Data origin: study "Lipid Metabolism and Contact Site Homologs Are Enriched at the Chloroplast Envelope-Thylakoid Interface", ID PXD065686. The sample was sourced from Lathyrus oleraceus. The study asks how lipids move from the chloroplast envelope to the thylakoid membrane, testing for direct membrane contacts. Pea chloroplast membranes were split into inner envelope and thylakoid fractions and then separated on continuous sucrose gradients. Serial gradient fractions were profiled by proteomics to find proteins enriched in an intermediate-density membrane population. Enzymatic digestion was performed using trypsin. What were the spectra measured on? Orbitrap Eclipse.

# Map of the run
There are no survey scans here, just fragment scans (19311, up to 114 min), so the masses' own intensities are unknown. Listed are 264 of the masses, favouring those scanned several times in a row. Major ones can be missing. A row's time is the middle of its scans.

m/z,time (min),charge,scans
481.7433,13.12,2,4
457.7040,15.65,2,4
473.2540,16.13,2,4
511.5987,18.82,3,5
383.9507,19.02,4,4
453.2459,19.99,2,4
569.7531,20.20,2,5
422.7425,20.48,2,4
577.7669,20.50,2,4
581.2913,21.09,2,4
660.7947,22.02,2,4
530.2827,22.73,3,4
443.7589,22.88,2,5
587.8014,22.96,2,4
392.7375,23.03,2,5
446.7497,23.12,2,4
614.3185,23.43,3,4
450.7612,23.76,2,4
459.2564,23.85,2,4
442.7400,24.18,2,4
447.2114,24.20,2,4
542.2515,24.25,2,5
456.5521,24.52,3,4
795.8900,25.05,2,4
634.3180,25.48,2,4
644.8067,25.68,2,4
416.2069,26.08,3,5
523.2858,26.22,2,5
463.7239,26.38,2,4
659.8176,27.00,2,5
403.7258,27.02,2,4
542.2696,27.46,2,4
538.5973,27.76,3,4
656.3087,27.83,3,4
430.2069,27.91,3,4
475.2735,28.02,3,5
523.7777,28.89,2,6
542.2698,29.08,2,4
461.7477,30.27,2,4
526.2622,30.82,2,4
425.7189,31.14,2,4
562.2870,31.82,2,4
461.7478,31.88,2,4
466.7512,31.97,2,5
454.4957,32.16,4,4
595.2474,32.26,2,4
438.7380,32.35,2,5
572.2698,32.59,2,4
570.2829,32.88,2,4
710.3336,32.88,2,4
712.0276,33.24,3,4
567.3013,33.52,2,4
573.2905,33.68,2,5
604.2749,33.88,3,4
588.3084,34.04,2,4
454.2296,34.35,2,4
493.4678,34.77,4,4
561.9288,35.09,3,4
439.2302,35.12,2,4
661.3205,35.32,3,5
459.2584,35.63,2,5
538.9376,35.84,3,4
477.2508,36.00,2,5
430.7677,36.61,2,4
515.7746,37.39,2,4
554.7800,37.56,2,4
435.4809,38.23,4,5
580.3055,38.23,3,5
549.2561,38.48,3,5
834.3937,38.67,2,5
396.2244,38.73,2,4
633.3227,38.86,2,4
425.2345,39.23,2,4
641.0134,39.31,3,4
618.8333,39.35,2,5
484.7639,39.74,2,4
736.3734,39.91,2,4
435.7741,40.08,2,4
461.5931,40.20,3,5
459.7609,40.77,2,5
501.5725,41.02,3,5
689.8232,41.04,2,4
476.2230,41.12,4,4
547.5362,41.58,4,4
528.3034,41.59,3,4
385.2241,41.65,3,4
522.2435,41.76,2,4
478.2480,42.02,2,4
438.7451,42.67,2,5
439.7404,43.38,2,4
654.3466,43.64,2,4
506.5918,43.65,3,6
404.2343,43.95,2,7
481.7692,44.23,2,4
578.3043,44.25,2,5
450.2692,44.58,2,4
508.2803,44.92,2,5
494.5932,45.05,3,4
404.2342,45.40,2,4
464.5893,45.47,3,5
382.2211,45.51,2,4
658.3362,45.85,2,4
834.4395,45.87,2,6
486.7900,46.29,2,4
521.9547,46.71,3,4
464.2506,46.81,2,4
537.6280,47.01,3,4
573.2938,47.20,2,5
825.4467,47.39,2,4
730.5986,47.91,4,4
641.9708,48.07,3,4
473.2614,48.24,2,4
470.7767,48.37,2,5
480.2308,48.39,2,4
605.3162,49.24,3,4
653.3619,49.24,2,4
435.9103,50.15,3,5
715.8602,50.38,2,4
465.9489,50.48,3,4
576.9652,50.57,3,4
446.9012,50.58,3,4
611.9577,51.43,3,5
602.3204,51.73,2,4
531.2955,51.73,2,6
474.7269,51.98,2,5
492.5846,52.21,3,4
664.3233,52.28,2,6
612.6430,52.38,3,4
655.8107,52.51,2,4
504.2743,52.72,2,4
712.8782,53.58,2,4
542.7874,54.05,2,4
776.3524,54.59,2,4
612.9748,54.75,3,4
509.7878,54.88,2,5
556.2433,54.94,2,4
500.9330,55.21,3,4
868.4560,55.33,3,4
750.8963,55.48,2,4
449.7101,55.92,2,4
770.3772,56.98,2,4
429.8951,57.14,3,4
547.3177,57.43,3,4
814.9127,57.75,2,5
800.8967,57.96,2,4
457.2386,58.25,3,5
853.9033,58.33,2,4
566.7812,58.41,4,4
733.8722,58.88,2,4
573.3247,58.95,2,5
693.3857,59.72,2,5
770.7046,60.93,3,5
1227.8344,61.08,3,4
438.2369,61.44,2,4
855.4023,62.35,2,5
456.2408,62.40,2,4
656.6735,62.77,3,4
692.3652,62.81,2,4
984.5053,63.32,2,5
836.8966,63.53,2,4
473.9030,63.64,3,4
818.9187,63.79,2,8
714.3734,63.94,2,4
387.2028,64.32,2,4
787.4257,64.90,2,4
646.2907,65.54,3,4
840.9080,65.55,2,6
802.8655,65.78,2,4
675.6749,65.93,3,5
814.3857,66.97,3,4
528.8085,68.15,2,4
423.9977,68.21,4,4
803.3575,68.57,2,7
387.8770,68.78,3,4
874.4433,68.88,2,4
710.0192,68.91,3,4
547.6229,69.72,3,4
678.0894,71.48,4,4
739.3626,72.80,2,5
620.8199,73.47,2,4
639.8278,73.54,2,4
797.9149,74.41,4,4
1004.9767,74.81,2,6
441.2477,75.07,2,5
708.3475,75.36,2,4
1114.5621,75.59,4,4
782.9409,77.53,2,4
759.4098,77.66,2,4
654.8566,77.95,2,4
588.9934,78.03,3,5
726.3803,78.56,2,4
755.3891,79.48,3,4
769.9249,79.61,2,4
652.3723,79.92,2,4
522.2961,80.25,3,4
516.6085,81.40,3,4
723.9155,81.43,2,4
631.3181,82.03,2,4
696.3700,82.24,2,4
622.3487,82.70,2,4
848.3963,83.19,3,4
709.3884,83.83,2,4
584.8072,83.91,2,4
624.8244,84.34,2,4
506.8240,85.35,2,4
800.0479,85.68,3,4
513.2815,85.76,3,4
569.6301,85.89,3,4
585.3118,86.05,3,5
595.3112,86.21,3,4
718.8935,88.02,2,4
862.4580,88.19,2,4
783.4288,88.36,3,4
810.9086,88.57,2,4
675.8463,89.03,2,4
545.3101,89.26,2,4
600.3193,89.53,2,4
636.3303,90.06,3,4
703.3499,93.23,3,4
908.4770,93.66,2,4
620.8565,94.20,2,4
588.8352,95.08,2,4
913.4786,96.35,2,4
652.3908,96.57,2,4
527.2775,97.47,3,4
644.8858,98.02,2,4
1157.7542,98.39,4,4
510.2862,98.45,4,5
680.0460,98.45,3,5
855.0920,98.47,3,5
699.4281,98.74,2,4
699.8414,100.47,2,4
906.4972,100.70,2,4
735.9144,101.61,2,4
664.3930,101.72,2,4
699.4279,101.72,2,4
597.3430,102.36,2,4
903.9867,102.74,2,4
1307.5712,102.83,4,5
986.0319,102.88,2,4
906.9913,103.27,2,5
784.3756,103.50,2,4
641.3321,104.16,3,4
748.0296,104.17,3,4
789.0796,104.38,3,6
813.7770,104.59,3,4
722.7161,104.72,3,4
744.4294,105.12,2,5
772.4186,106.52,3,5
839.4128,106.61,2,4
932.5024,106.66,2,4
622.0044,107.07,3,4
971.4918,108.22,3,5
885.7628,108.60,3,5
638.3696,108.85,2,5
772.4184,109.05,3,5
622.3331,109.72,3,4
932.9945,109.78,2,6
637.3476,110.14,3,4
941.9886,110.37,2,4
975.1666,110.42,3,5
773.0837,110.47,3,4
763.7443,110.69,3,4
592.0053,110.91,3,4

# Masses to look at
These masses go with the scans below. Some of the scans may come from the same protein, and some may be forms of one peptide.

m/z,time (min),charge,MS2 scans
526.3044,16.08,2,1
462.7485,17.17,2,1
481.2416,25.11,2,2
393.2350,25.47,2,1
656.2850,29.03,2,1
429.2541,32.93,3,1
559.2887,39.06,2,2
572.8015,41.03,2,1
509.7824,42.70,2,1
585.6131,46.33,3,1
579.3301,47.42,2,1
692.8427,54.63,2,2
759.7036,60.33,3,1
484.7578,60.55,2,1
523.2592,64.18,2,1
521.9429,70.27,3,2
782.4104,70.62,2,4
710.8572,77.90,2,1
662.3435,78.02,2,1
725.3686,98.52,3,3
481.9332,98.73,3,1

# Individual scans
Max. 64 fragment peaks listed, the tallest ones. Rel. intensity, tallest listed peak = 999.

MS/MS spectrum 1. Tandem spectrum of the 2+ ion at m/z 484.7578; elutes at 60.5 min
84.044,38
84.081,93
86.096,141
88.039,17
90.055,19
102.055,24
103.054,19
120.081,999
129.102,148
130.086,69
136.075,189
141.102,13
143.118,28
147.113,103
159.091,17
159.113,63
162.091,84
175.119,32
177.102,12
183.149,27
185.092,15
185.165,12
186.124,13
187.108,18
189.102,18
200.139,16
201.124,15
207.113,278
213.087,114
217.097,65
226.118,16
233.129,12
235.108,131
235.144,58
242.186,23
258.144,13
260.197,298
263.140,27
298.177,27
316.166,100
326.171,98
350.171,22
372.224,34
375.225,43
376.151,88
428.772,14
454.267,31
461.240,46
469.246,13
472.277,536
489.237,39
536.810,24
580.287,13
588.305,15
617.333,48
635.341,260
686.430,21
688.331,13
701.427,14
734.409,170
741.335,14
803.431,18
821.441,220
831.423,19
Matches:
1. FSVYPDIK [0.99]
From: Uncharacterized protein (KIW84_033081, A0A9D4XV02)
Explained peaks: 84.081 imm K-NH3, 86.096 imm L/I, 88.039 imm D, 120.081 imm F, 129.102 y1-H2O, 130.086 y1-NH3, 136.075 imm Y, 147.113 y1, 159.113 internal SV-CO, 185.092 internal PD-CO, 187.108 internal SV, 207.113 a2, 213.087 internal PD, 217.097 b2-H2O, 235.108 b2, 235.144 internal VY-CO, 242.186 y2-H2O, 260.197 y2, 263.140 internal VY, 316.166 b3-H2O, 326.171 internal PDI, 350.171 internal SVY, 375.225 y3, 376.151 internal YPD, 454.267 y4-H2O, 472.277 y4, 489.237 internal YPDI, 617.333 y5-H2O, 635.341 y5, 734.409 y6, 803.431 y7-H2O, 821.441 y7

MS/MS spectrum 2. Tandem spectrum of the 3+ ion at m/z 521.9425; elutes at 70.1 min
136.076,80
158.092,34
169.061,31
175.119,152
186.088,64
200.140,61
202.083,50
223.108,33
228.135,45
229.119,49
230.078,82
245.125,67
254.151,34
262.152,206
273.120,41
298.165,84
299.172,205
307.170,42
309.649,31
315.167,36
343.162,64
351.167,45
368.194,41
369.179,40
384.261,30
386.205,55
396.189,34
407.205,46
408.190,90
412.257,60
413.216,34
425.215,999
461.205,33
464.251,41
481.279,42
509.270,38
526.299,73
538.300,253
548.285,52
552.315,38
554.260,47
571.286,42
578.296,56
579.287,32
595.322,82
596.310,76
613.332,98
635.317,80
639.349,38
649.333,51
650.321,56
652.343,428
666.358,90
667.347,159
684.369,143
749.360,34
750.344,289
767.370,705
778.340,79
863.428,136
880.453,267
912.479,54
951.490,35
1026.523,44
Matches:
1. IGQLNSAIDNIYSR [0.99]
From: Uncharacterized protein (KIW84_024496, A0A9D5B7S8)
Explained peaks: 136.076 imm Y, 158.092 y1-NH3, 175.119 y1, 186.088 internal GQ, 200.140 internal LN-CO, 202.083 internal NS, 228.135 internal LN, 229.119 internal ID, 230.078 internal DN, 245.125 y2-NH3, 262.152 y2, 273.120 internal NSA, 299.172 b3, 315.167 internal LNS, 343.162 internal IDN, 384.261 a4, 386.205 internal LNSA, 407.205 y3-H2O, 408.190 y3-NH3, 412.257 b4, 413.216 internal GQLN, 425.215 y3, 509.270 b5-NH3, 526.299 b5, 538.300 y4, 595.322 b6-H2O, 596.310 b6-NH3, 613.332 b6, 635.317 y5-NH3, 652.343 y5, 666.358 b7-H2O, 667.347 b7-NH3, 684.369 b7, 749.360 y6-H2O, 750.344 y6-NH3, 767.370 y6, 863.428 y7-NH3, 880.453 y7, 912.479 b9, 951.490 y8, 1026.523 b10

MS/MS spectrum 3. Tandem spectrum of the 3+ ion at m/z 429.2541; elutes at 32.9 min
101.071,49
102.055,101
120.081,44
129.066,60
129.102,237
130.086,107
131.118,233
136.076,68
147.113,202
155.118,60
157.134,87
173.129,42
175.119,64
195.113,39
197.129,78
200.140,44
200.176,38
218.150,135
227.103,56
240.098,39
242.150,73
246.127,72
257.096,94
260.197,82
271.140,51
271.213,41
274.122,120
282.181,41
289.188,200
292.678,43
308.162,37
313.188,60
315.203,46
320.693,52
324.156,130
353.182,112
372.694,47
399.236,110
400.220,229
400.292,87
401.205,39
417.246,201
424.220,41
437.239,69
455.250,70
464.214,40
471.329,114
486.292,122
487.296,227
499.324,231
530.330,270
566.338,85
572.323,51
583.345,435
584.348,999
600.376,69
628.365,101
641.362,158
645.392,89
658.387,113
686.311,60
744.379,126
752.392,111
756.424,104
Matches:
1. KVSLAEQIQAAK [0.99]
From: Nuclease associated modular domain-containing protein (KIW84_072495, A0A9D4ZV72)
Explained peaks: 101.071 imm Q, 102.055 imm E, 129.102 y1-H2O, 130.086 y1-NH3, 147.113 y1, 200.140 y2-H2O, 200.176 a2, 218.150 y2, 271.140 internal QAA, 289.188 y3, 313.188 internal IQA, 315.203 b3, 399.236 y4-H2O, 400.220 y4-NH3, 401.205 internal SLAE, 417.246 y4, 471.329 a5, 499.324 b5, 530.330 y5, 600.376 a6, 628.365 b6, 641.362 y6-NH3, 658.387 y6, 756.424 b7

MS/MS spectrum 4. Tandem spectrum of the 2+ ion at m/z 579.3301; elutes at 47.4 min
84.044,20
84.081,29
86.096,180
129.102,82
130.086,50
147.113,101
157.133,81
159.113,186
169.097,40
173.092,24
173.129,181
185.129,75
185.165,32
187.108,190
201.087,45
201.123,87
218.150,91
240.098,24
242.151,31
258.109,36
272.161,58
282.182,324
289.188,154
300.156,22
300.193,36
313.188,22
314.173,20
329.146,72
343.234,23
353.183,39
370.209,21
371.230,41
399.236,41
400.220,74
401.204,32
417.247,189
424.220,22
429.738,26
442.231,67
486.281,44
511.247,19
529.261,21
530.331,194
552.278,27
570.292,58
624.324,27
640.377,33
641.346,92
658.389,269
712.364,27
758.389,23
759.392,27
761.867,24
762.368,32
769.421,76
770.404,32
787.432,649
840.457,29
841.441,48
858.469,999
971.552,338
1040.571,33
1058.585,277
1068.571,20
Relative to scan 3, the neutral mass is about 128.09 Da lighter. Shared peaks include scan 3's y1, y2, y3, y4, y5 and y6. Moved by the same mass: that scan's b3 to 187.108 (b2 here), b5 to 371.230 (b4 here).
Matches:
1. VSLAEQIQAAK [0.99]
From: Nuclease associated modular domain-containing protein (KIW84_072495, A0A9D4ZV72)
Explained peaks: 84.044 imm E-H2O, 84.081 imm K-NH3, 86.096 imm L/I, 129.102 y1-H2O, 130.086 y1-NH3, 147.113 y1, 157.133 internal LA-CO, 159.113 a2, 169.097 b2-H2O, 173.092 internal AE-CO, 185.129 internal LA, 187.108 b2, 201.087 internal AE, 201.123 y2-NH3, 218.150 y2, 240.098 internal EQ-H2O, 242.151 internal QI, 258.109 internal EQ, 272.161 y3-NH3, 282.182 b3-H2O, 289.188 y3, 300.193 b3, 313.188 internal IQA, 314.173 internal LAE, 329.146 internal AEQ, 343.234 a4, 370.209 internal QIQ, 371.230 b4, 399.236 y4-H2O, 400.220 y4-NH3, 401.204 internal SLAE, 417.247 y4, 429.738 y8 2+, 442.231 internal LAEQ, 486.281 y9 2+, 530.331 y5, 658.389 y6, 769.421 y7-H2O, 770.404 y7-NH3, 787.432 y7, 840.457 y8-H2O, 841.441 y8-NH3, 858.469 y8, 971.552 y9, 1040.571 y10-H2O, 1058.585 y10

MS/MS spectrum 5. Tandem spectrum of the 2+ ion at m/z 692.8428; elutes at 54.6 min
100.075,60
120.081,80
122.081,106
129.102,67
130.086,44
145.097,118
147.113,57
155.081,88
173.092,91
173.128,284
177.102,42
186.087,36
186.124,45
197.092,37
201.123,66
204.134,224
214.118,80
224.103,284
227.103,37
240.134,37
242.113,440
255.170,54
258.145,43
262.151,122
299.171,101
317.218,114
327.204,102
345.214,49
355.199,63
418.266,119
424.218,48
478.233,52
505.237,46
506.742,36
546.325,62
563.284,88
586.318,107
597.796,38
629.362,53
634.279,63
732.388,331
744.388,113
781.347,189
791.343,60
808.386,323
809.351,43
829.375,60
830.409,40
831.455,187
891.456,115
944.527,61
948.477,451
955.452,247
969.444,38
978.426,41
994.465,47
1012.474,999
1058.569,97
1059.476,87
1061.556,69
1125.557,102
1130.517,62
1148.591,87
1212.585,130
Matches:
1. ATSLGFDM[+15.9949]QTLGK [0.99]
From: AIG1-type G domain-containing protein (KIW84_050072, A0A9D4WIU8)
Explained peaks: 120.081 imm F, 129.102 y1-H2O, 130.086 y1-NH3, 145.097 a2, 147.113 y1, 155.081 b2-H2O, 173.092 b2, 173.128 internal SL-CO, 186.124 y2-H2O, 201.123 internal SL, 204.134 y2, 240.134 internal SLG-H2O, 242.113 b3-H2O, 258.145 internal SLG, 317.218 y3, 355.199 b4-H2O, 418.266 y4, 478.233 y8 2+, 506.742 y9 2+, 546.325 y5, 563.284 y10 2+, 597.796 y11-H2O 2+, 629.362 y6-CH4SO, 744.388 y7-CH4SO, 808.386 y7, 891.456 y8-CH4SO, 948.477 y9-CH4SO, 955.452 y8, 994.465 y9-H2O, 1012.474 y9, 1061.556 y10-CH4SO, 1125.557 y10, 1148.591 y11-CH4SO, 1212.585 y11
Probably mixed in: AAALNIVPTSTGAAK [z=2] - 214.118 b3, 327.204 b4, 732.388 y8, 831.455 y9

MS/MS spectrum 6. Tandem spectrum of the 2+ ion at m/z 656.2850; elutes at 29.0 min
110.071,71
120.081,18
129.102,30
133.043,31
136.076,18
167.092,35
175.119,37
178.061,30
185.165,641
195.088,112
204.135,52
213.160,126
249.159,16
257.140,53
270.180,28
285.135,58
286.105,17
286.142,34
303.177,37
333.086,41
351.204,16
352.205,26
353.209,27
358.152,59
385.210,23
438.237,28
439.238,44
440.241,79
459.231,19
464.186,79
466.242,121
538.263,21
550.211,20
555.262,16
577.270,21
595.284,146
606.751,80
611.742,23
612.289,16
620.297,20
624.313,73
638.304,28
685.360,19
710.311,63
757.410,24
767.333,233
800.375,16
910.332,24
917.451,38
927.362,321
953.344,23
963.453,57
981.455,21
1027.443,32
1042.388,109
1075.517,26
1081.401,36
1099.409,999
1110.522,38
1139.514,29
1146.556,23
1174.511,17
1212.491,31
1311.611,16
Matches:
1. VIGDC[+57.0215]GDEYRGA [0.99]
From: NADP-dependent oxidoreductase domain-containing protein (KIW84_057180, A0A9D4X0A7)
Explained peaks: 133.043 imm C(cam), 136.076 imm Y, 185.165 a2, 213.160 b2, 270.180 b3, 286.142 internal IGD, 303.177 y3, 333.086 internal GDC[+57.0215], 385.210 b4, 464.186 y8 2+, 466.242 y4, 550.211 y10 2+, 577.270 y5-H2O, 595.284 y5, 606.751 y11 2+, 710.311 y6, 767.333 y7, 910.332 y8-NH3, 927.362 y8, 1042.388 y9, 1081.401 y10-H2O, 1099.409 y10, 1212.491 y11
Probably mixed in: GHYLNATAGTC[+57.0215]EEM[+15.9949]LKR [z=3] - 175.119 y1, 195.088 b2, 358.152 b3, 981.455 y7, 1139.514 y9, 1311.611 y11

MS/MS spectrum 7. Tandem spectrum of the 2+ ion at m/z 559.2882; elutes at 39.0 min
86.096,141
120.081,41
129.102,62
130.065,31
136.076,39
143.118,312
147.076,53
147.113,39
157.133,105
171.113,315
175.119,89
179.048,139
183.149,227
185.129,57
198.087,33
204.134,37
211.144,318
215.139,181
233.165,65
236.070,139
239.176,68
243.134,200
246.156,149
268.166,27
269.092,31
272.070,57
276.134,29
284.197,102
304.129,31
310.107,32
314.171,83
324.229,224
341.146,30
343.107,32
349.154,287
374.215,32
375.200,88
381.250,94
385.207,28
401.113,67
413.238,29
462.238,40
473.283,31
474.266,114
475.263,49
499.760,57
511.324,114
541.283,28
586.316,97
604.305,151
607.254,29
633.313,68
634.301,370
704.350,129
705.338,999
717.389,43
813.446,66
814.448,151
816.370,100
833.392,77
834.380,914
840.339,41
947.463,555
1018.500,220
Matches: no reliable match
Several fragments fit a peptide of similar m/z: VALEAC[+57.0215]VQAR [z=2] - 171.113 b2, 175.119 y1, 246.156 y2, 284.197 b3, 374.215 y3, 413.238 b4, 473.283 y4, 633.313 y5, 704.350 y6, 833.392 y7

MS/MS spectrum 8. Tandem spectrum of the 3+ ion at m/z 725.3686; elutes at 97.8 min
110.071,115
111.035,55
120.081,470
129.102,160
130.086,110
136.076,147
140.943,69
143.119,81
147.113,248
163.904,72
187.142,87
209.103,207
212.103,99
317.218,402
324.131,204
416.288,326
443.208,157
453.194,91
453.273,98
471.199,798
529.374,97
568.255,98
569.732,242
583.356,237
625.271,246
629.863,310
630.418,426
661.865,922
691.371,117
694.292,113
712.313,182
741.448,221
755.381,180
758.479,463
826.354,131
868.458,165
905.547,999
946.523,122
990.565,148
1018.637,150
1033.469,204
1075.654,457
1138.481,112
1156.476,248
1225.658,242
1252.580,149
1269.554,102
Matches: not identified

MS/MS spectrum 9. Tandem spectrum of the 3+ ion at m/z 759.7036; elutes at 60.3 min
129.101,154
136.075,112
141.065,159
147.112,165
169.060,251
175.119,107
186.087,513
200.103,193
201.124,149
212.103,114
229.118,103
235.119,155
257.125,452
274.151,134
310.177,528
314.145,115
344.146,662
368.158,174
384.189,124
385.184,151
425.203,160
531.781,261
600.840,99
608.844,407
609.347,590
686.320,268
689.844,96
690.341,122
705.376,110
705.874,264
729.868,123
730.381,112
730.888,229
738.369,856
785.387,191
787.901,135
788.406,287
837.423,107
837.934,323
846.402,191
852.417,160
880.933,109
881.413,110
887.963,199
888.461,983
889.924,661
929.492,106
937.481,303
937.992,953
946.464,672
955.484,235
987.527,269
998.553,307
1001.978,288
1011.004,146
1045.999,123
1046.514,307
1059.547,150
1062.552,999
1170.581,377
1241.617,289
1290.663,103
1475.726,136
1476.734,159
Matches: unknown

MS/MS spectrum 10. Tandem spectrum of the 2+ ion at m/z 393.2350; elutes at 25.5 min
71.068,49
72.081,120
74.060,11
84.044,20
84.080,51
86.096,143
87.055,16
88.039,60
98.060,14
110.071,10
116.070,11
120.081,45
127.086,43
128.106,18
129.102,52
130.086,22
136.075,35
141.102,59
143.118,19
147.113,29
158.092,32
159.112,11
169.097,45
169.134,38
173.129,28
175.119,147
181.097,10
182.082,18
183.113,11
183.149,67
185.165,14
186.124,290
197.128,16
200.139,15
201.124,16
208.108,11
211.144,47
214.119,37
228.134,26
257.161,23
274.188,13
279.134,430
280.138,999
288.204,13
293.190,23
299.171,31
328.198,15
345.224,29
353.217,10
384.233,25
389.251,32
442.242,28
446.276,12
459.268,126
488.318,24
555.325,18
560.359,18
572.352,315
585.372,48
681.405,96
Matches:
1. NVLNAVR [0.99]
From: Bifunctional protein FolD 4 (KIW84_033673, A0A9D4XWE4)
Explained peaks: 72.081 imm V, 86.096 imm L/I, 87.055 a1, 158.092 y1-NH3, 175.119 y1, 186.124 a2, 214.119 b2, 257.161 y2-NH3, 274.188 y2, 299.171 internal LNA, 328.198 y3-NH3, 345.224 y3, 384.233 p-H2O 2+, 442.242 y4-NH3, 459.268 y4, 555.325 y5-NH3, 572.352 y5

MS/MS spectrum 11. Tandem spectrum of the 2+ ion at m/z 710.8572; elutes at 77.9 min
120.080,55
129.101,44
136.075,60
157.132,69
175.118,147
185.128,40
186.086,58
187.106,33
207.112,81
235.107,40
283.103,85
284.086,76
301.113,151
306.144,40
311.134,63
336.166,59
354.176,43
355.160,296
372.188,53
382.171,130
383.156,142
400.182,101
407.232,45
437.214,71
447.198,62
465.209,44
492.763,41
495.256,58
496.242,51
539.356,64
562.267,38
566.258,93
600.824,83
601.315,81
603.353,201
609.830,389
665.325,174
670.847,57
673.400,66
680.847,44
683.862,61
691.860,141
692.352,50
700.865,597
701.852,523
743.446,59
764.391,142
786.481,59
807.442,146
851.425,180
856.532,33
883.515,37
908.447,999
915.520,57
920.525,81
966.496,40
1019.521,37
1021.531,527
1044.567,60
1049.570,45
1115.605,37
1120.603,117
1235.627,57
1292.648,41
Matches:
1. QGDVLGSVVEFDR [0.99]
From: Uncharacterized protein (KIW84_064100, A0A9D4WBP2)
Explained peaks: 120.080 imm F, 175.118 y1, 186.086 b2, 187.106 internal SV, 283.103 b3-H2O, 284.086 b3-NH3, 301.113 b3, 372.188 a4, 382.171 b4-H2O, 383.156 b4-NH3, 400.182 b4, 437.214 y3, 495.256 b5-H2O, 496.242 b5-NH3, 566.258 y4, 665.325 y5, 701.852 p-H2O 2+, 764.391 y6, 851.425 y7, 908.447 y8, 966.496 b10-H2O, 1021.531 y9, 1120.603 y10, 1235.627 y11, 1292.648 y12

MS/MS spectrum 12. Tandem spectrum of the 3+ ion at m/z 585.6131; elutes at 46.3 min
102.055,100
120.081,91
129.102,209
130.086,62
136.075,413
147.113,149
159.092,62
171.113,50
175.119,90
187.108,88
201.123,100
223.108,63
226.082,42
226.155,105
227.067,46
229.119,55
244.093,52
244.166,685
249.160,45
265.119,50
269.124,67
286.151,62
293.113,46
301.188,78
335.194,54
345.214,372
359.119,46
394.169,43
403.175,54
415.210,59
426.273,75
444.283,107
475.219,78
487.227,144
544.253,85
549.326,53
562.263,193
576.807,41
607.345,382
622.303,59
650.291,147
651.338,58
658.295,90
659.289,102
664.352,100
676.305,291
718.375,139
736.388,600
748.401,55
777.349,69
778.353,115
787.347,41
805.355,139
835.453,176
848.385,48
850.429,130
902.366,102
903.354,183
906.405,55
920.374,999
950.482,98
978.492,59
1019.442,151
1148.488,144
Matches:
1. ERFENEDVEYVTPK [0.99]
From: AIG1-type G domain-containing protein (KIW84_050072, A0A9D4WIU8)
Explained peaks: 102.055 a1, 120.081 imm F, 129.102 y1-H2O, 130.086 y1-NH3, 136.075 imm Y, 147.113 y1, 201.123 internal VT, 226.082 internal EN-H2O, 226.155 y2-H2O, 229.119 internal VE, 244.093 internal EN, 244.166 y2, 265.119 internal EY-CO, 269.124 b2-NH3, 286.151 b2, 293.113 internal EY, 345.214 y3, 359.119 internal NED, 394.169 b6-H2O 2+, 403.175 b6 2+, 415.210 b3-H2O, 426.273 y4-H2O, 444.283 y4, 544.253 b4-H2O, 562.263 b4, 607.345 y5, 658.295 b5-H2O, 676.305 b5, 718.375 y6-H2O, 736.388 y6, 777.349 a6, 805.355 b6, 835.453 y7, 902.366 b7-H2O, 903.354 b7-NH3, 920.374 b7, 950.482 y8, 1019.442 b8, 1148.488 b9

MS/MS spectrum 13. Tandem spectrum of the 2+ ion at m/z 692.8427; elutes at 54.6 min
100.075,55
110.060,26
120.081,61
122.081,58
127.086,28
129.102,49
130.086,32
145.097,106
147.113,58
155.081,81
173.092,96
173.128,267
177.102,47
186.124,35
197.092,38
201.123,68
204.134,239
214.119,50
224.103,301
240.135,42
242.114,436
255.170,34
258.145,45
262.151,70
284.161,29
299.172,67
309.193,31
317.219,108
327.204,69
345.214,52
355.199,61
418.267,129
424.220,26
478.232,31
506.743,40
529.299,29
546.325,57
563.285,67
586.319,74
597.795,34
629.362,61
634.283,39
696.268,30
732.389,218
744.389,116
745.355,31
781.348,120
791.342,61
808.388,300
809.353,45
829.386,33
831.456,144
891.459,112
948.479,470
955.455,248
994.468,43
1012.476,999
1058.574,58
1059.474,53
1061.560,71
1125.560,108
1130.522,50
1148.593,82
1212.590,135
Same precursor as scan 5 and at about the same time. The peaks in common include scan 5's y7, y8, y8 2+, y9, y9 2+, y10, y10 2+ and y11.
Matches:
1. ATSLGFDM[+15.9949]QTLGK [0.99]
From: AIG1-type G domain-containing protein (KIW84_050072, A0A9D4WIU8)
Explained peaks: 120.081 imm F, 129.102 y1-H2O, 130.086 y1-NH3, 145.097 a2, 147.113 y1, 155.081 b2-H2O, 173.092 b2, 173.128 internal SL-CO, 186.124 y2-H2O, 201.123 internal SL, 204.134 y2, 240.135 internal SLG-H2O, 242.114 b3-H2O, 258.145 internal SLG, 317.219 y3, 355.199 b4-H2O, 418.267 y4, 478.232 y8 2+, 506.743 y9 2+, 529.299 y5-NH3, 546.325 y5, 563.285 y10 2+, 597.795 y11-H2O 2+, 629.362 y6-CH4SO, 744.389 y7-CH4SO, 808.388 y7, 891.459 y8-CH4SO, 948.479 y9-CH4SO, 955.455 y8, 994.468 y9-H2O, 1012.476 y9, 1061.560 y10-CH4SO, 1125.560 y10, 1148.593 y11-CH4SO, 1212.590 y11

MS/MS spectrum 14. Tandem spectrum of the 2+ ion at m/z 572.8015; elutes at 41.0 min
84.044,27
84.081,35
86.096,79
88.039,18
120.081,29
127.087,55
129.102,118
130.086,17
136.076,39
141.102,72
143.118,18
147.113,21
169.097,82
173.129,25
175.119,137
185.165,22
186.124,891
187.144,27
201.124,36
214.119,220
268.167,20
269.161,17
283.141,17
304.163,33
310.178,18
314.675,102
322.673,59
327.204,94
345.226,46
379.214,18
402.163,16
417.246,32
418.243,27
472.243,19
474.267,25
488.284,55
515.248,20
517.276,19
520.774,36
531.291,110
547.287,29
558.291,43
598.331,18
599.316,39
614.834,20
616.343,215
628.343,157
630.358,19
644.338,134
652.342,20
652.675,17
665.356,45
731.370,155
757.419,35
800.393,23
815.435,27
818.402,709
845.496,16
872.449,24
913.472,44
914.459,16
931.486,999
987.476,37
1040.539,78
Matches:
1. NVLSDQALER [0.99]
From: Uncharacterized protein (KIW84_033081, A0A9D4XV02)
Explained peaks: 84.044 imm E-H2O, 86.096 imm L/I, 88.039 imm D, 173.129 internal LS-CO, 175.119 y1, 186.124 a2, 201.124 internal LS, 214.119 b2, 304.163 y2, 310.178 b3-NH3, 327.204 b3, 402.163 internal SDQA, 417.246 y3, 488.284 y4, 598.331 y5-H2O, 599.316 y5-NH3, 616.343 y5, 731.370 y6, 800.393 y7-H2O, 818.402 y7, 913.472 y8-H2O, 914.459 y8-NH3, 931.486 y8

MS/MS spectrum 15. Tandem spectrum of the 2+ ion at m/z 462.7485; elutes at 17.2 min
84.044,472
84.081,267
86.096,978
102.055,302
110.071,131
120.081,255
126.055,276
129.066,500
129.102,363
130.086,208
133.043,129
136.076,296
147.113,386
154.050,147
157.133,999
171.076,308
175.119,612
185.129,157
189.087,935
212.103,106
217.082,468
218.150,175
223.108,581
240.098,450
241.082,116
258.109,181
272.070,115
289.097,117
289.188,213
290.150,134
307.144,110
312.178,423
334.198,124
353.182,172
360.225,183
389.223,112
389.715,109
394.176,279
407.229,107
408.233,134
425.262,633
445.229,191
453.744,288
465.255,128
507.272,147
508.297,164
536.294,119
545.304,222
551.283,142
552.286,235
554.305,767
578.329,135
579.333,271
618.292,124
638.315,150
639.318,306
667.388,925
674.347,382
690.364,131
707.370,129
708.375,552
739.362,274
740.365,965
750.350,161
Matches:
1. EQLELHR [0.99]
From: Nuclease associated modular domain-containing protein (KIW84_072495, A0A9D4ZV72)
Explained peaks: 84.044 imm E-H2O, 86.096 imm L/I, 102.055 a1, 110.071 imm H, 175.119 y1, 240.098 b2-H2O, 241.082 b2-NH3, 258.109 b2, 312.178 y2, 334.198 y5 2+, 353.182 b3-H2O, 389.223 y6-H2O 2+, 389.715 y6-NH3 2+, 408.233 y3-NH3, 425.262 y3, 453.744 p-H2O 2+, 536.294 y4-H2O, 554.305 y4, 667.388 y5
Probably mixed in: SEEAFAAAK [z=2] - 147.113 y1, 217.082 b2, 218.150 y2, 289.188 y3, 360.225 y4, 578.329 y6, 707.370 y7

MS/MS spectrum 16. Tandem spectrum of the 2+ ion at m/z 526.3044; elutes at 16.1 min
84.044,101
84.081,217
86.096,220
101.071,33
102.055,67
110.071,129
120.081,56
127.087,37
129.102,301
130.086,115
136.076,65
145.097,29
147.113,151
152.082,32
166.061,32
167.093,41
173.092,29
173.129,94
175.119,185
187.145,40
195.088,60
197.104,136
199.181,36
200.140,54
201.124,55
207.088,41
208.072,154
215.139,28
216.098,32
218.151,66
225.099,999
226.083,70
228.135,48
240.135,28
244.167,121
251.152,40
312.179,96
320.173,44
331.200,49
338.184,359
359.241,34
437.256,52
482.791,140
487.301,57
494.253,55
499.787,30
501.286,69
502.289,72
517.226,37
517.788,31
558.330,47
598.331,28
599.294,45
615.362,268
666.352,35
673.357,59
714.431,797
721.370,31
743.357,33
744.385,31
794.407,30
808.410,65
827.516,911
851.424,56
Matches:
1. SHIVQQAIR [0.99]
From: AIG1-type G domain-containing protein (KIW84_050072, A0A9D4WIU8)
Explained peaks: 84.044 imm Q-NH3, 86.096 imm L/I, 101.071 imm Q, 110.071 imm H, 175.119 y1, 197.104 a2, 200.140 internal VQ-CO, 207.088 b2-H2O, 225.099 b2, 228.135 internal VQ, 251.152 internal HI, 320.173 b3-H2O, 338.184 b3, 359.241 y3, 437.256 b4, 482.791 y8 2+, 487.301 y4, 517.788 p-NH3 2+, 598.331 y5-NH3, 615.362 y5, 714.431 y6, 827.516 y7

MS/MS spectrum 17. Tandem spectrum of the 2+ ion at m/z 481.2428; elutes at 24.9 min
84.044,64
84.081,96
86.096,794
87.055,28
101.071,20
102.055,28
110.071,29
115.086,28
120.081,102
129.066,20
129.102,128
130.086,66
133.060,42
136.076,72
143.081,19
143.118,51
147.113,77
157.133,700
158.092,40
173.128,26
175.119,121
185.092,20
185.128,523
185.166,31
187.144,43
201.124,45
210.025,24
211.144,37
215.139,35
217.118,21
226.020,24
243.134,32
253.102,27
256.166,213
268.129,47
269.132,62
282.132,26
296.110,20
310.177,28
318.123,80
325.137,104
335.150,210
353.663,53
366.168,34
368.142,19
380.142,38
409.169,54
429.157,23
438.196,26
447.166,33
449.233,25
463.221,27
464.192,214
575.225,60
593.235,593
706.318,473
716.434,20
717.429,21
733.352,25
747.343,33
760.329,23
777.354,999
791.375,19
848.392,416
Matches:
1. LAALEEC[+57.0215]R [0.99]
From: Uncharacterized protein (KIW84_033081, A0A9D4XV02)
Explained peaks: 84.044 imm E-H2O, 86.096 imm L/I, 102.055 imm E, 115.086 internal AA-CO, 143.081 internal AA, 157.133 a2, 158.092 y1-NH3, 175.119 y1, 185.128 b2, 215.139 internal LE-CO, 243.134 internal LE, 256.166 b3, 318.123 y2-NH3, 335.150 y2, 353.663 y5 2+, 447.166 y3-NH3, 464.192 y3, 575.225 y4-H2O, 593.235 y4, 706.318 y5, 760.329 y6-NH3, 777.354 y6, 848.392 y7

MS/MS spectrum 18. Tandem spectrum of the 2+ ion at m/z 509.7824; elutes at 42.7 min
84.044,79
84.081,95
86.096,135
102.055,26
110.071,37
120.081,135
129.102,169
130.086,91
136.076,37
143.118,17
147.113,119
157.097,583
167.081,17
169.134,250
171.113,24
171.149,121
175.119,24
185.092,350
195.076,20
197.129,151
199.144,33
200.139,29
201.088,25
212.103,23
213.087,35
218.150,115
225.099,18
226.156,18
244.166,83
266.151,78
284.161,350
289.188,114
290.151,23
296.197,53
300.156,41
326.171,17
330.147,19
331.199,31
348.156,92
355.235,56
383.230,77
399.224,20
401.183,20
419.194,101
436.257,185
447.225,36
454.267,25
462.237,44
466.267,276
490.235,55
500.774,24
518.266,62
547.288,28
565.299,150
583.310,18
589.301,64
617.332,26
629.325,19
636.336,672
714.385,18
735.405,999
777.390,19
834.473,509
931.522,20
Matches:
1. SPVVAEFAAK [0.99]
From: Uncharacterized protein (KIW84_033081, A0A9D4XV02)
Explained peaks: 84.044 imm E-H2O, 84.081 imm K-NH3, 102.055 imm E, 120.081 imm F, 129.102 y1-H2O, 130.086 y1-NH3, 143.118 internal VA-CO, 147.113 y1, 157.097 a2, 167.081 b2-H2O, 169.134 internal PV-CO, 171.113 internal VA, 171.149 internal VV-CO, 185.092 b2, 197.129 internal PV, 199.144 internal VV, 200.139 y2-H2O, 201.088 internal AE, 218.150 y2, 266.151 b3-H2O, 284.161 b3, 289.188 y3, 290.151 internal FAA, 296.197 internal PVV, 300.156 internal VAE, 330.147 internal AEF-H2O, 348.156 internal AEF, 355.235 a4, 383.230 b4, 399.224 internal VVAE, 419.194 internal AEFA, 436.257 y4, 447.225 internal VAEF, 454.267 b5, 466.267 y9 2+, 500.774 p-H2O 2+, 547.288 y5-H2O, 565.299 y5, 583.310 b6, 636.336 y6, 735.405 y7, 834.473 y8, 931.522 y9

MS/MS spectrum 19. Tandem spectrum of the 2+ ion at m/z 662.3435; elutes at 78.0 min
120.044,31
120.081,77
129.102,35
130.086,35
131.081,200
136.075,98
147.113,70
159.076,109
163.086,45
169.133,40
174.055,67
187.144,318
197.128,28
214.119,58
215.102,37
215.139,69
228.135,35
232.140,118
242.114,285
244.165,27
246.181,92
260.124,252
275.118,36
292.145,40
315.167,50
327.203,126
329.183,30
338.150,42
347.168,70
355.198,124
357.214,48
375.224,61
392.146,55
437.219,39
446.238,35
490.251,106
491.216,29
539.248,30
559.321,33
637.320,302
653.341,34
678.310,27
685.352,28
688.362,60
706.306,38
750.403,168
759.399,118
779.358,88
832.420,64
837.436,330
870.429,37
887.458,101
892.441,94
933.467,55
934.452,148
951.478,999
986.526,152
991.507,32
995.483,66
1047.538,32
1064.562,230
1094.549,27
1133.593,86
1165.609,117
Matches:
1. SATINSIFDEVK [0.99]
From: AIG1-type G domain-containing protein (KIW84_050072, A0A9D4WIU8)
Explained peaks: 120.081 imm F, 129.102 y1-H2O, 130.086 y1-NH3, 131.081 a2, 147.113 y1, 159.076 b2, 187.144 internal TI-CO, 197.128 internal TI-H2O, 215.139 internal TI, 228.135 internal IN, 242.114 b3-H2O, 246.181 y2, 260.124 b3, 315.167 internal INS, 329.183 internal TIN, 355.198 b4-H2O, 357.214 y3-H2O, 375.224 y3, 392.146 internal FDE, 490.251 y4, 491.216 internal FDEV, 637.320 y5, 653.341 p-H2O 2+, 750.403 y6, 837.436 y7, 933.467 y8-H2O, 934.452 y8-NH3, 951.478 y8, 1047.538 y9-NH3, 1064.562 y9, 1165.609 y10

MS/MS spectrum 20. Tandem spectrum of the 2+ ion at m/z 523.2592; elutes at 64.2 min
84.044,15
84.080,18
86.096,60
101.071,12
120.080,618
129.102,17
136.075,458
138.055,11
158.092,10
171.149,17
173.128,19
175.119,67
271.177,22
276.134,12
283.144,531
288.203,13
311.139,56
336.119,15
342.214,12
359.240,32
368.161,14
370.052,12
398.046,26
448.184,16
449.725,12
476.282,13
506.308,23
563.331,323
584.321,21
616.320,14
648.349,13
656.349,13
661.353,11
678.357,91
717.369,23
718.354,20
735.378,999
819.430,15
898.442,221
Matches:
1. FYGDGFAIR [0.99]
From: Uncharacterized protein (KIW84_064018, A0A9D5AAH8)
Explained peaks: 86.096 imm L/I, 120.080 imm F, 136.075 imm Y, 158.092 y1-NH3, 175.119 y1, 271.177 y2-NH3, 276.134 internal GFA, 283.144 a2, 288.203 y2, 311.139 b2, 336.119 internal YGD, 342.214 y3-NH3, 359.240 y3, 368.161 b3, 449.725 y8 2+, 506.308 y4, 563.331 y5, 678.357 y6, 717.369 y7-H2O, 718.354 y7-NH3, 735.378 y7, 898.442 y8

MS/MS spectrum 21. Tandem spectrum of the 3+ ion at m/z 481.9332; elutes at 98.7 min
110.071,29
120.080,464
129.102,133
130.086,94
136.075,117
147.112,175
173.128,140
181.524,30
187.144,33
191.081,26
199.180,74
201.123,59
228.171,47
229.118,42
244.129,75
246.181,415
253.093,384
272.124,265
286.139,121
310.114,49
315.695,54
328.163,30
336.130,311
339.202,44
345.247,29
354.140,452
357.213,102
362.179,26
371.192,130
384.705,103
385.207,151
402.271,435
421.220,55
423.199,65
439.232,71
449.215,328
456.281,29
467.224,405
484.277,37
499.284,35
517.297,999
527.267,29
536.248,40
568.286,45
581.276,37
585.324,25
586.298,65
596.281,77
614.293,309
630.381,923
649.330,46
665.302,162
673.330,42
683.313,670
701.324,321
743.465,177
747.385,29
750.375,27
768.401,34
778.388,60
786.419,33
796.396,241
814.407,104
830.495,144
Matches:
1. DHTIFSLIDGVVK [0.99]
From: Large ribosomal subunit protein bL27c (KIW84_056036, A0A9D5AM20)
Explained peaks: 110.071 imm H, 120.080 imm F, 129.102 y1-H2O, 130.086 y1-NH3, 147.112 y1, 173.128 y3 2+, 201.123 internal SL, 228.171 y2-H2O, 229.118 internal ID, 246.181 y2, 253.093 b2, 272.124 internal DGV, 286.139 internal IDG, 315.695 y6 2+, 336.130 b3-H2O, 345.247 y3, 354.140 b3, 371.192 internal DGVV, 385.207 internal IDGV, 402.271 y4, 439.232 a4, 449.215 b4-H2O, 467.224 b4, 499.284 y5-H2O, 517.297 y5, 586.298 a5, 596.281 b5-H2O, 614.293 b5, 630.381 y6, 673.330 a6, 683.313 b6-H2O, 701.324 b6, 743.465 y7, 786.419 a7, 796.396 b7-H2O, 814.407 b7, 830.495 y8

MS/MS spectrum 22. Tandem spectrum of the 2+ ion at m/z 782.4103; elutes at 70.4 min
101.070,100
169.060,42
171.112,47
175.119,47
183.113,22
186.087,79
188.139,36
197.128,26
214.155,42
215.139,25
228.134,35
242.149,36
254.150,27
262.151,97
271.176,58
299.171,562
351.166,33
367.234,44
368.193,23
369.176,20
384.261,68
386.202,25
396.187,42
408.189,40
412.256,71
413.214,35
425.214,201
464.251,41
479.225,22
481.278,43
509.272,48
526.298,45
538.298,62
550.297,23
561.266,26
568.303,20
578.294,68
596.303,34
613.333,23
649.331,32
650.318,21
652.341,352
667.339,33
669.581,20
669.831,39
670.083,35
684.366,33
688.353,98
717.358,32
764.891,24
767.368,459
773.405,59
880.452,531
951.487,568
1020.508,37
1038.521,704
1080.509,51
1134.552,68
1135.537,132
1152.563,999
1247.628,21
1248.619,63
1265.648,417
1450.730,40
Same neutral mass as scan 2, in a different charge state and at about the same time. The peaks in common include scan 2's y1, y2, y3, y4, y5, y6, y7 and y8.
Matches:
1. IGQLNSAIDNIYSR [0.99]
From: Uncharacterized protein (KIW84_024496, A0A9D5B7S8)
Explained peaks: 101.070 imm Q, 171.112 b2, 175.119 y1, 186.087 internal GQ, 214.155 internal QL-CO, 228.134 internal LN, 242.149 internal QL, 262.151 y2, 271.176 a3, 299.171 b3, 384.261 a4, 386.202 internal LNSA, 408.189 y3-NH3, 412.256 b4, 413.214 internal GQLN, 425.214 y3, 509.272 b5-NH3, 526.298 b5, 538.298 y4, 596.303 b6-NH3, 613.333 b6, 652.341 y5, 667.339 b7-NH3, 684.366 b7, 688.353 y12-H2O 2+, 717.358 y13-NH3 2+, 767.368 y6, 773.405 p-H2O 2+, 880.452 y7, 951.487 y8, 1020.508 y9-H2O, 1038.521 y9, 1134.552 y10-H2O, 1135.537 y10-NH3, 1152.563 y10, 1247.628 y11-H2O, 1248.619 y11-NH3, 1265.648 y11, 1450.730 y13

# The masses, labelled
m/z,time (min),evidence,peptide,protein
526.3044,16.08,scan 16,SHIVQQAIR,AIG1-type G domain-containing protein (A0A9D4WIU8)
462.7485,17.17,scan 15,EQLELHR,Nuclease associated modular domain-containing protein (A0A9D4ZV72)
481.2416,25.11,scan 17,LAALEEC[+57.0215]R,Uncharacterized protein (A0A9D4XV02)
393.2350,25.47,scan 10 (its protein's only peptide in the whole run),NVLNAVR,Bifunctional protein FolD 4 (A0A9D4XWE4) (rests on one peptide)
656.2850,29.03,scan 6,VIGDC[+57.0215]GDEYRGA,NADP-dependent oxidoreductase domain-containing protein (A0A9D4X0A7)
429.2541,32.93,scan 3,KVSLAEQIQAAK,Nuclease associated modular domain-containing protein (A0A9D4ZV72)
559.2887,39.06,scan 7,unassigned,-
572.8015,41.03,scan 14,NVLSDQALER,Uncharacterized protein (A0A9D4XV02)
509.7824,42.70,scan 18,SPVVAEFAAK,Uncharacterized protein (A0A9D4XV02)
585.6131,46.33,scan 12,ERFENEDVEYVTPK,AIG1-type G domain-containing protein (A0A9D4WIU8)
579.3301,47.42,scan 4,VSLAEQIQAAK,Nuclease associated modular domain-containing protein (A0A9D4ZV72)
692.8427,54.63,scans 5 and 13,ATSLGFDM[+15.9949]QTLGK,AIG1-type G domain-containing protein (A0A9D4WIU8)
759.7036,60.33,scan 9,unassigned,-
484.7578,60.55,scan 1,FSVYPDIK,Uncharacterized protein (A0A9D4XV02)
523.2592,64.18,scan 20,FYGDGFAIR,Uncharacterized protein (A0A9D5AAH8)
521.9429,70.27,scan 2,IGQLNSAIDNIYSR,Uncharacterized protein (A0A9D5B7S8)
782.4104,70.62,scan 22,IGQLNSAIDNIYSR,Uncharacterized protein (A0A9D5B7S8)
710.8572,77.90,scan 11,QGDVLGSVVEFDR,Uncharacterized protein (A0A9D4WBP2)
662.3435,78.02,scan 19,SATINSIFDEVK,AIG1-type G domain-containing protein (A0A9D4WIU8)
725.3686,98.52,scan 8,unassigned,-
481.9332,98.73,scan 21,DHTIFSLIDGVVK,Large ribosomal subunit protein bL27c (A0A9D5AM20)

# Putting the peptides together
- Scans 1, 14, 17 and 18: 4 peptides of Uncharacterized protein (KIW84_033081, A0A9D4XV02). These scans cover residues 257-266, 344-351 and 592-609 of its 831 residues.
- Scans 3, 4 and 15: 3 peptides of Nuclease associated modular domain-containing protein (KIW84_072495, A0A9D4ZV72). These scans cover residues 213-219 and 398-409 of its 416 residues.
- Scans 5, 12, 13, 16 and 19: 4 peptides of AIG1-type G domain-containing protein (KIW84_050072, A0A9D4WIU8). These scans cover residues 117-130, 540-551, 677-685 and 980-992 of its 1158 residues.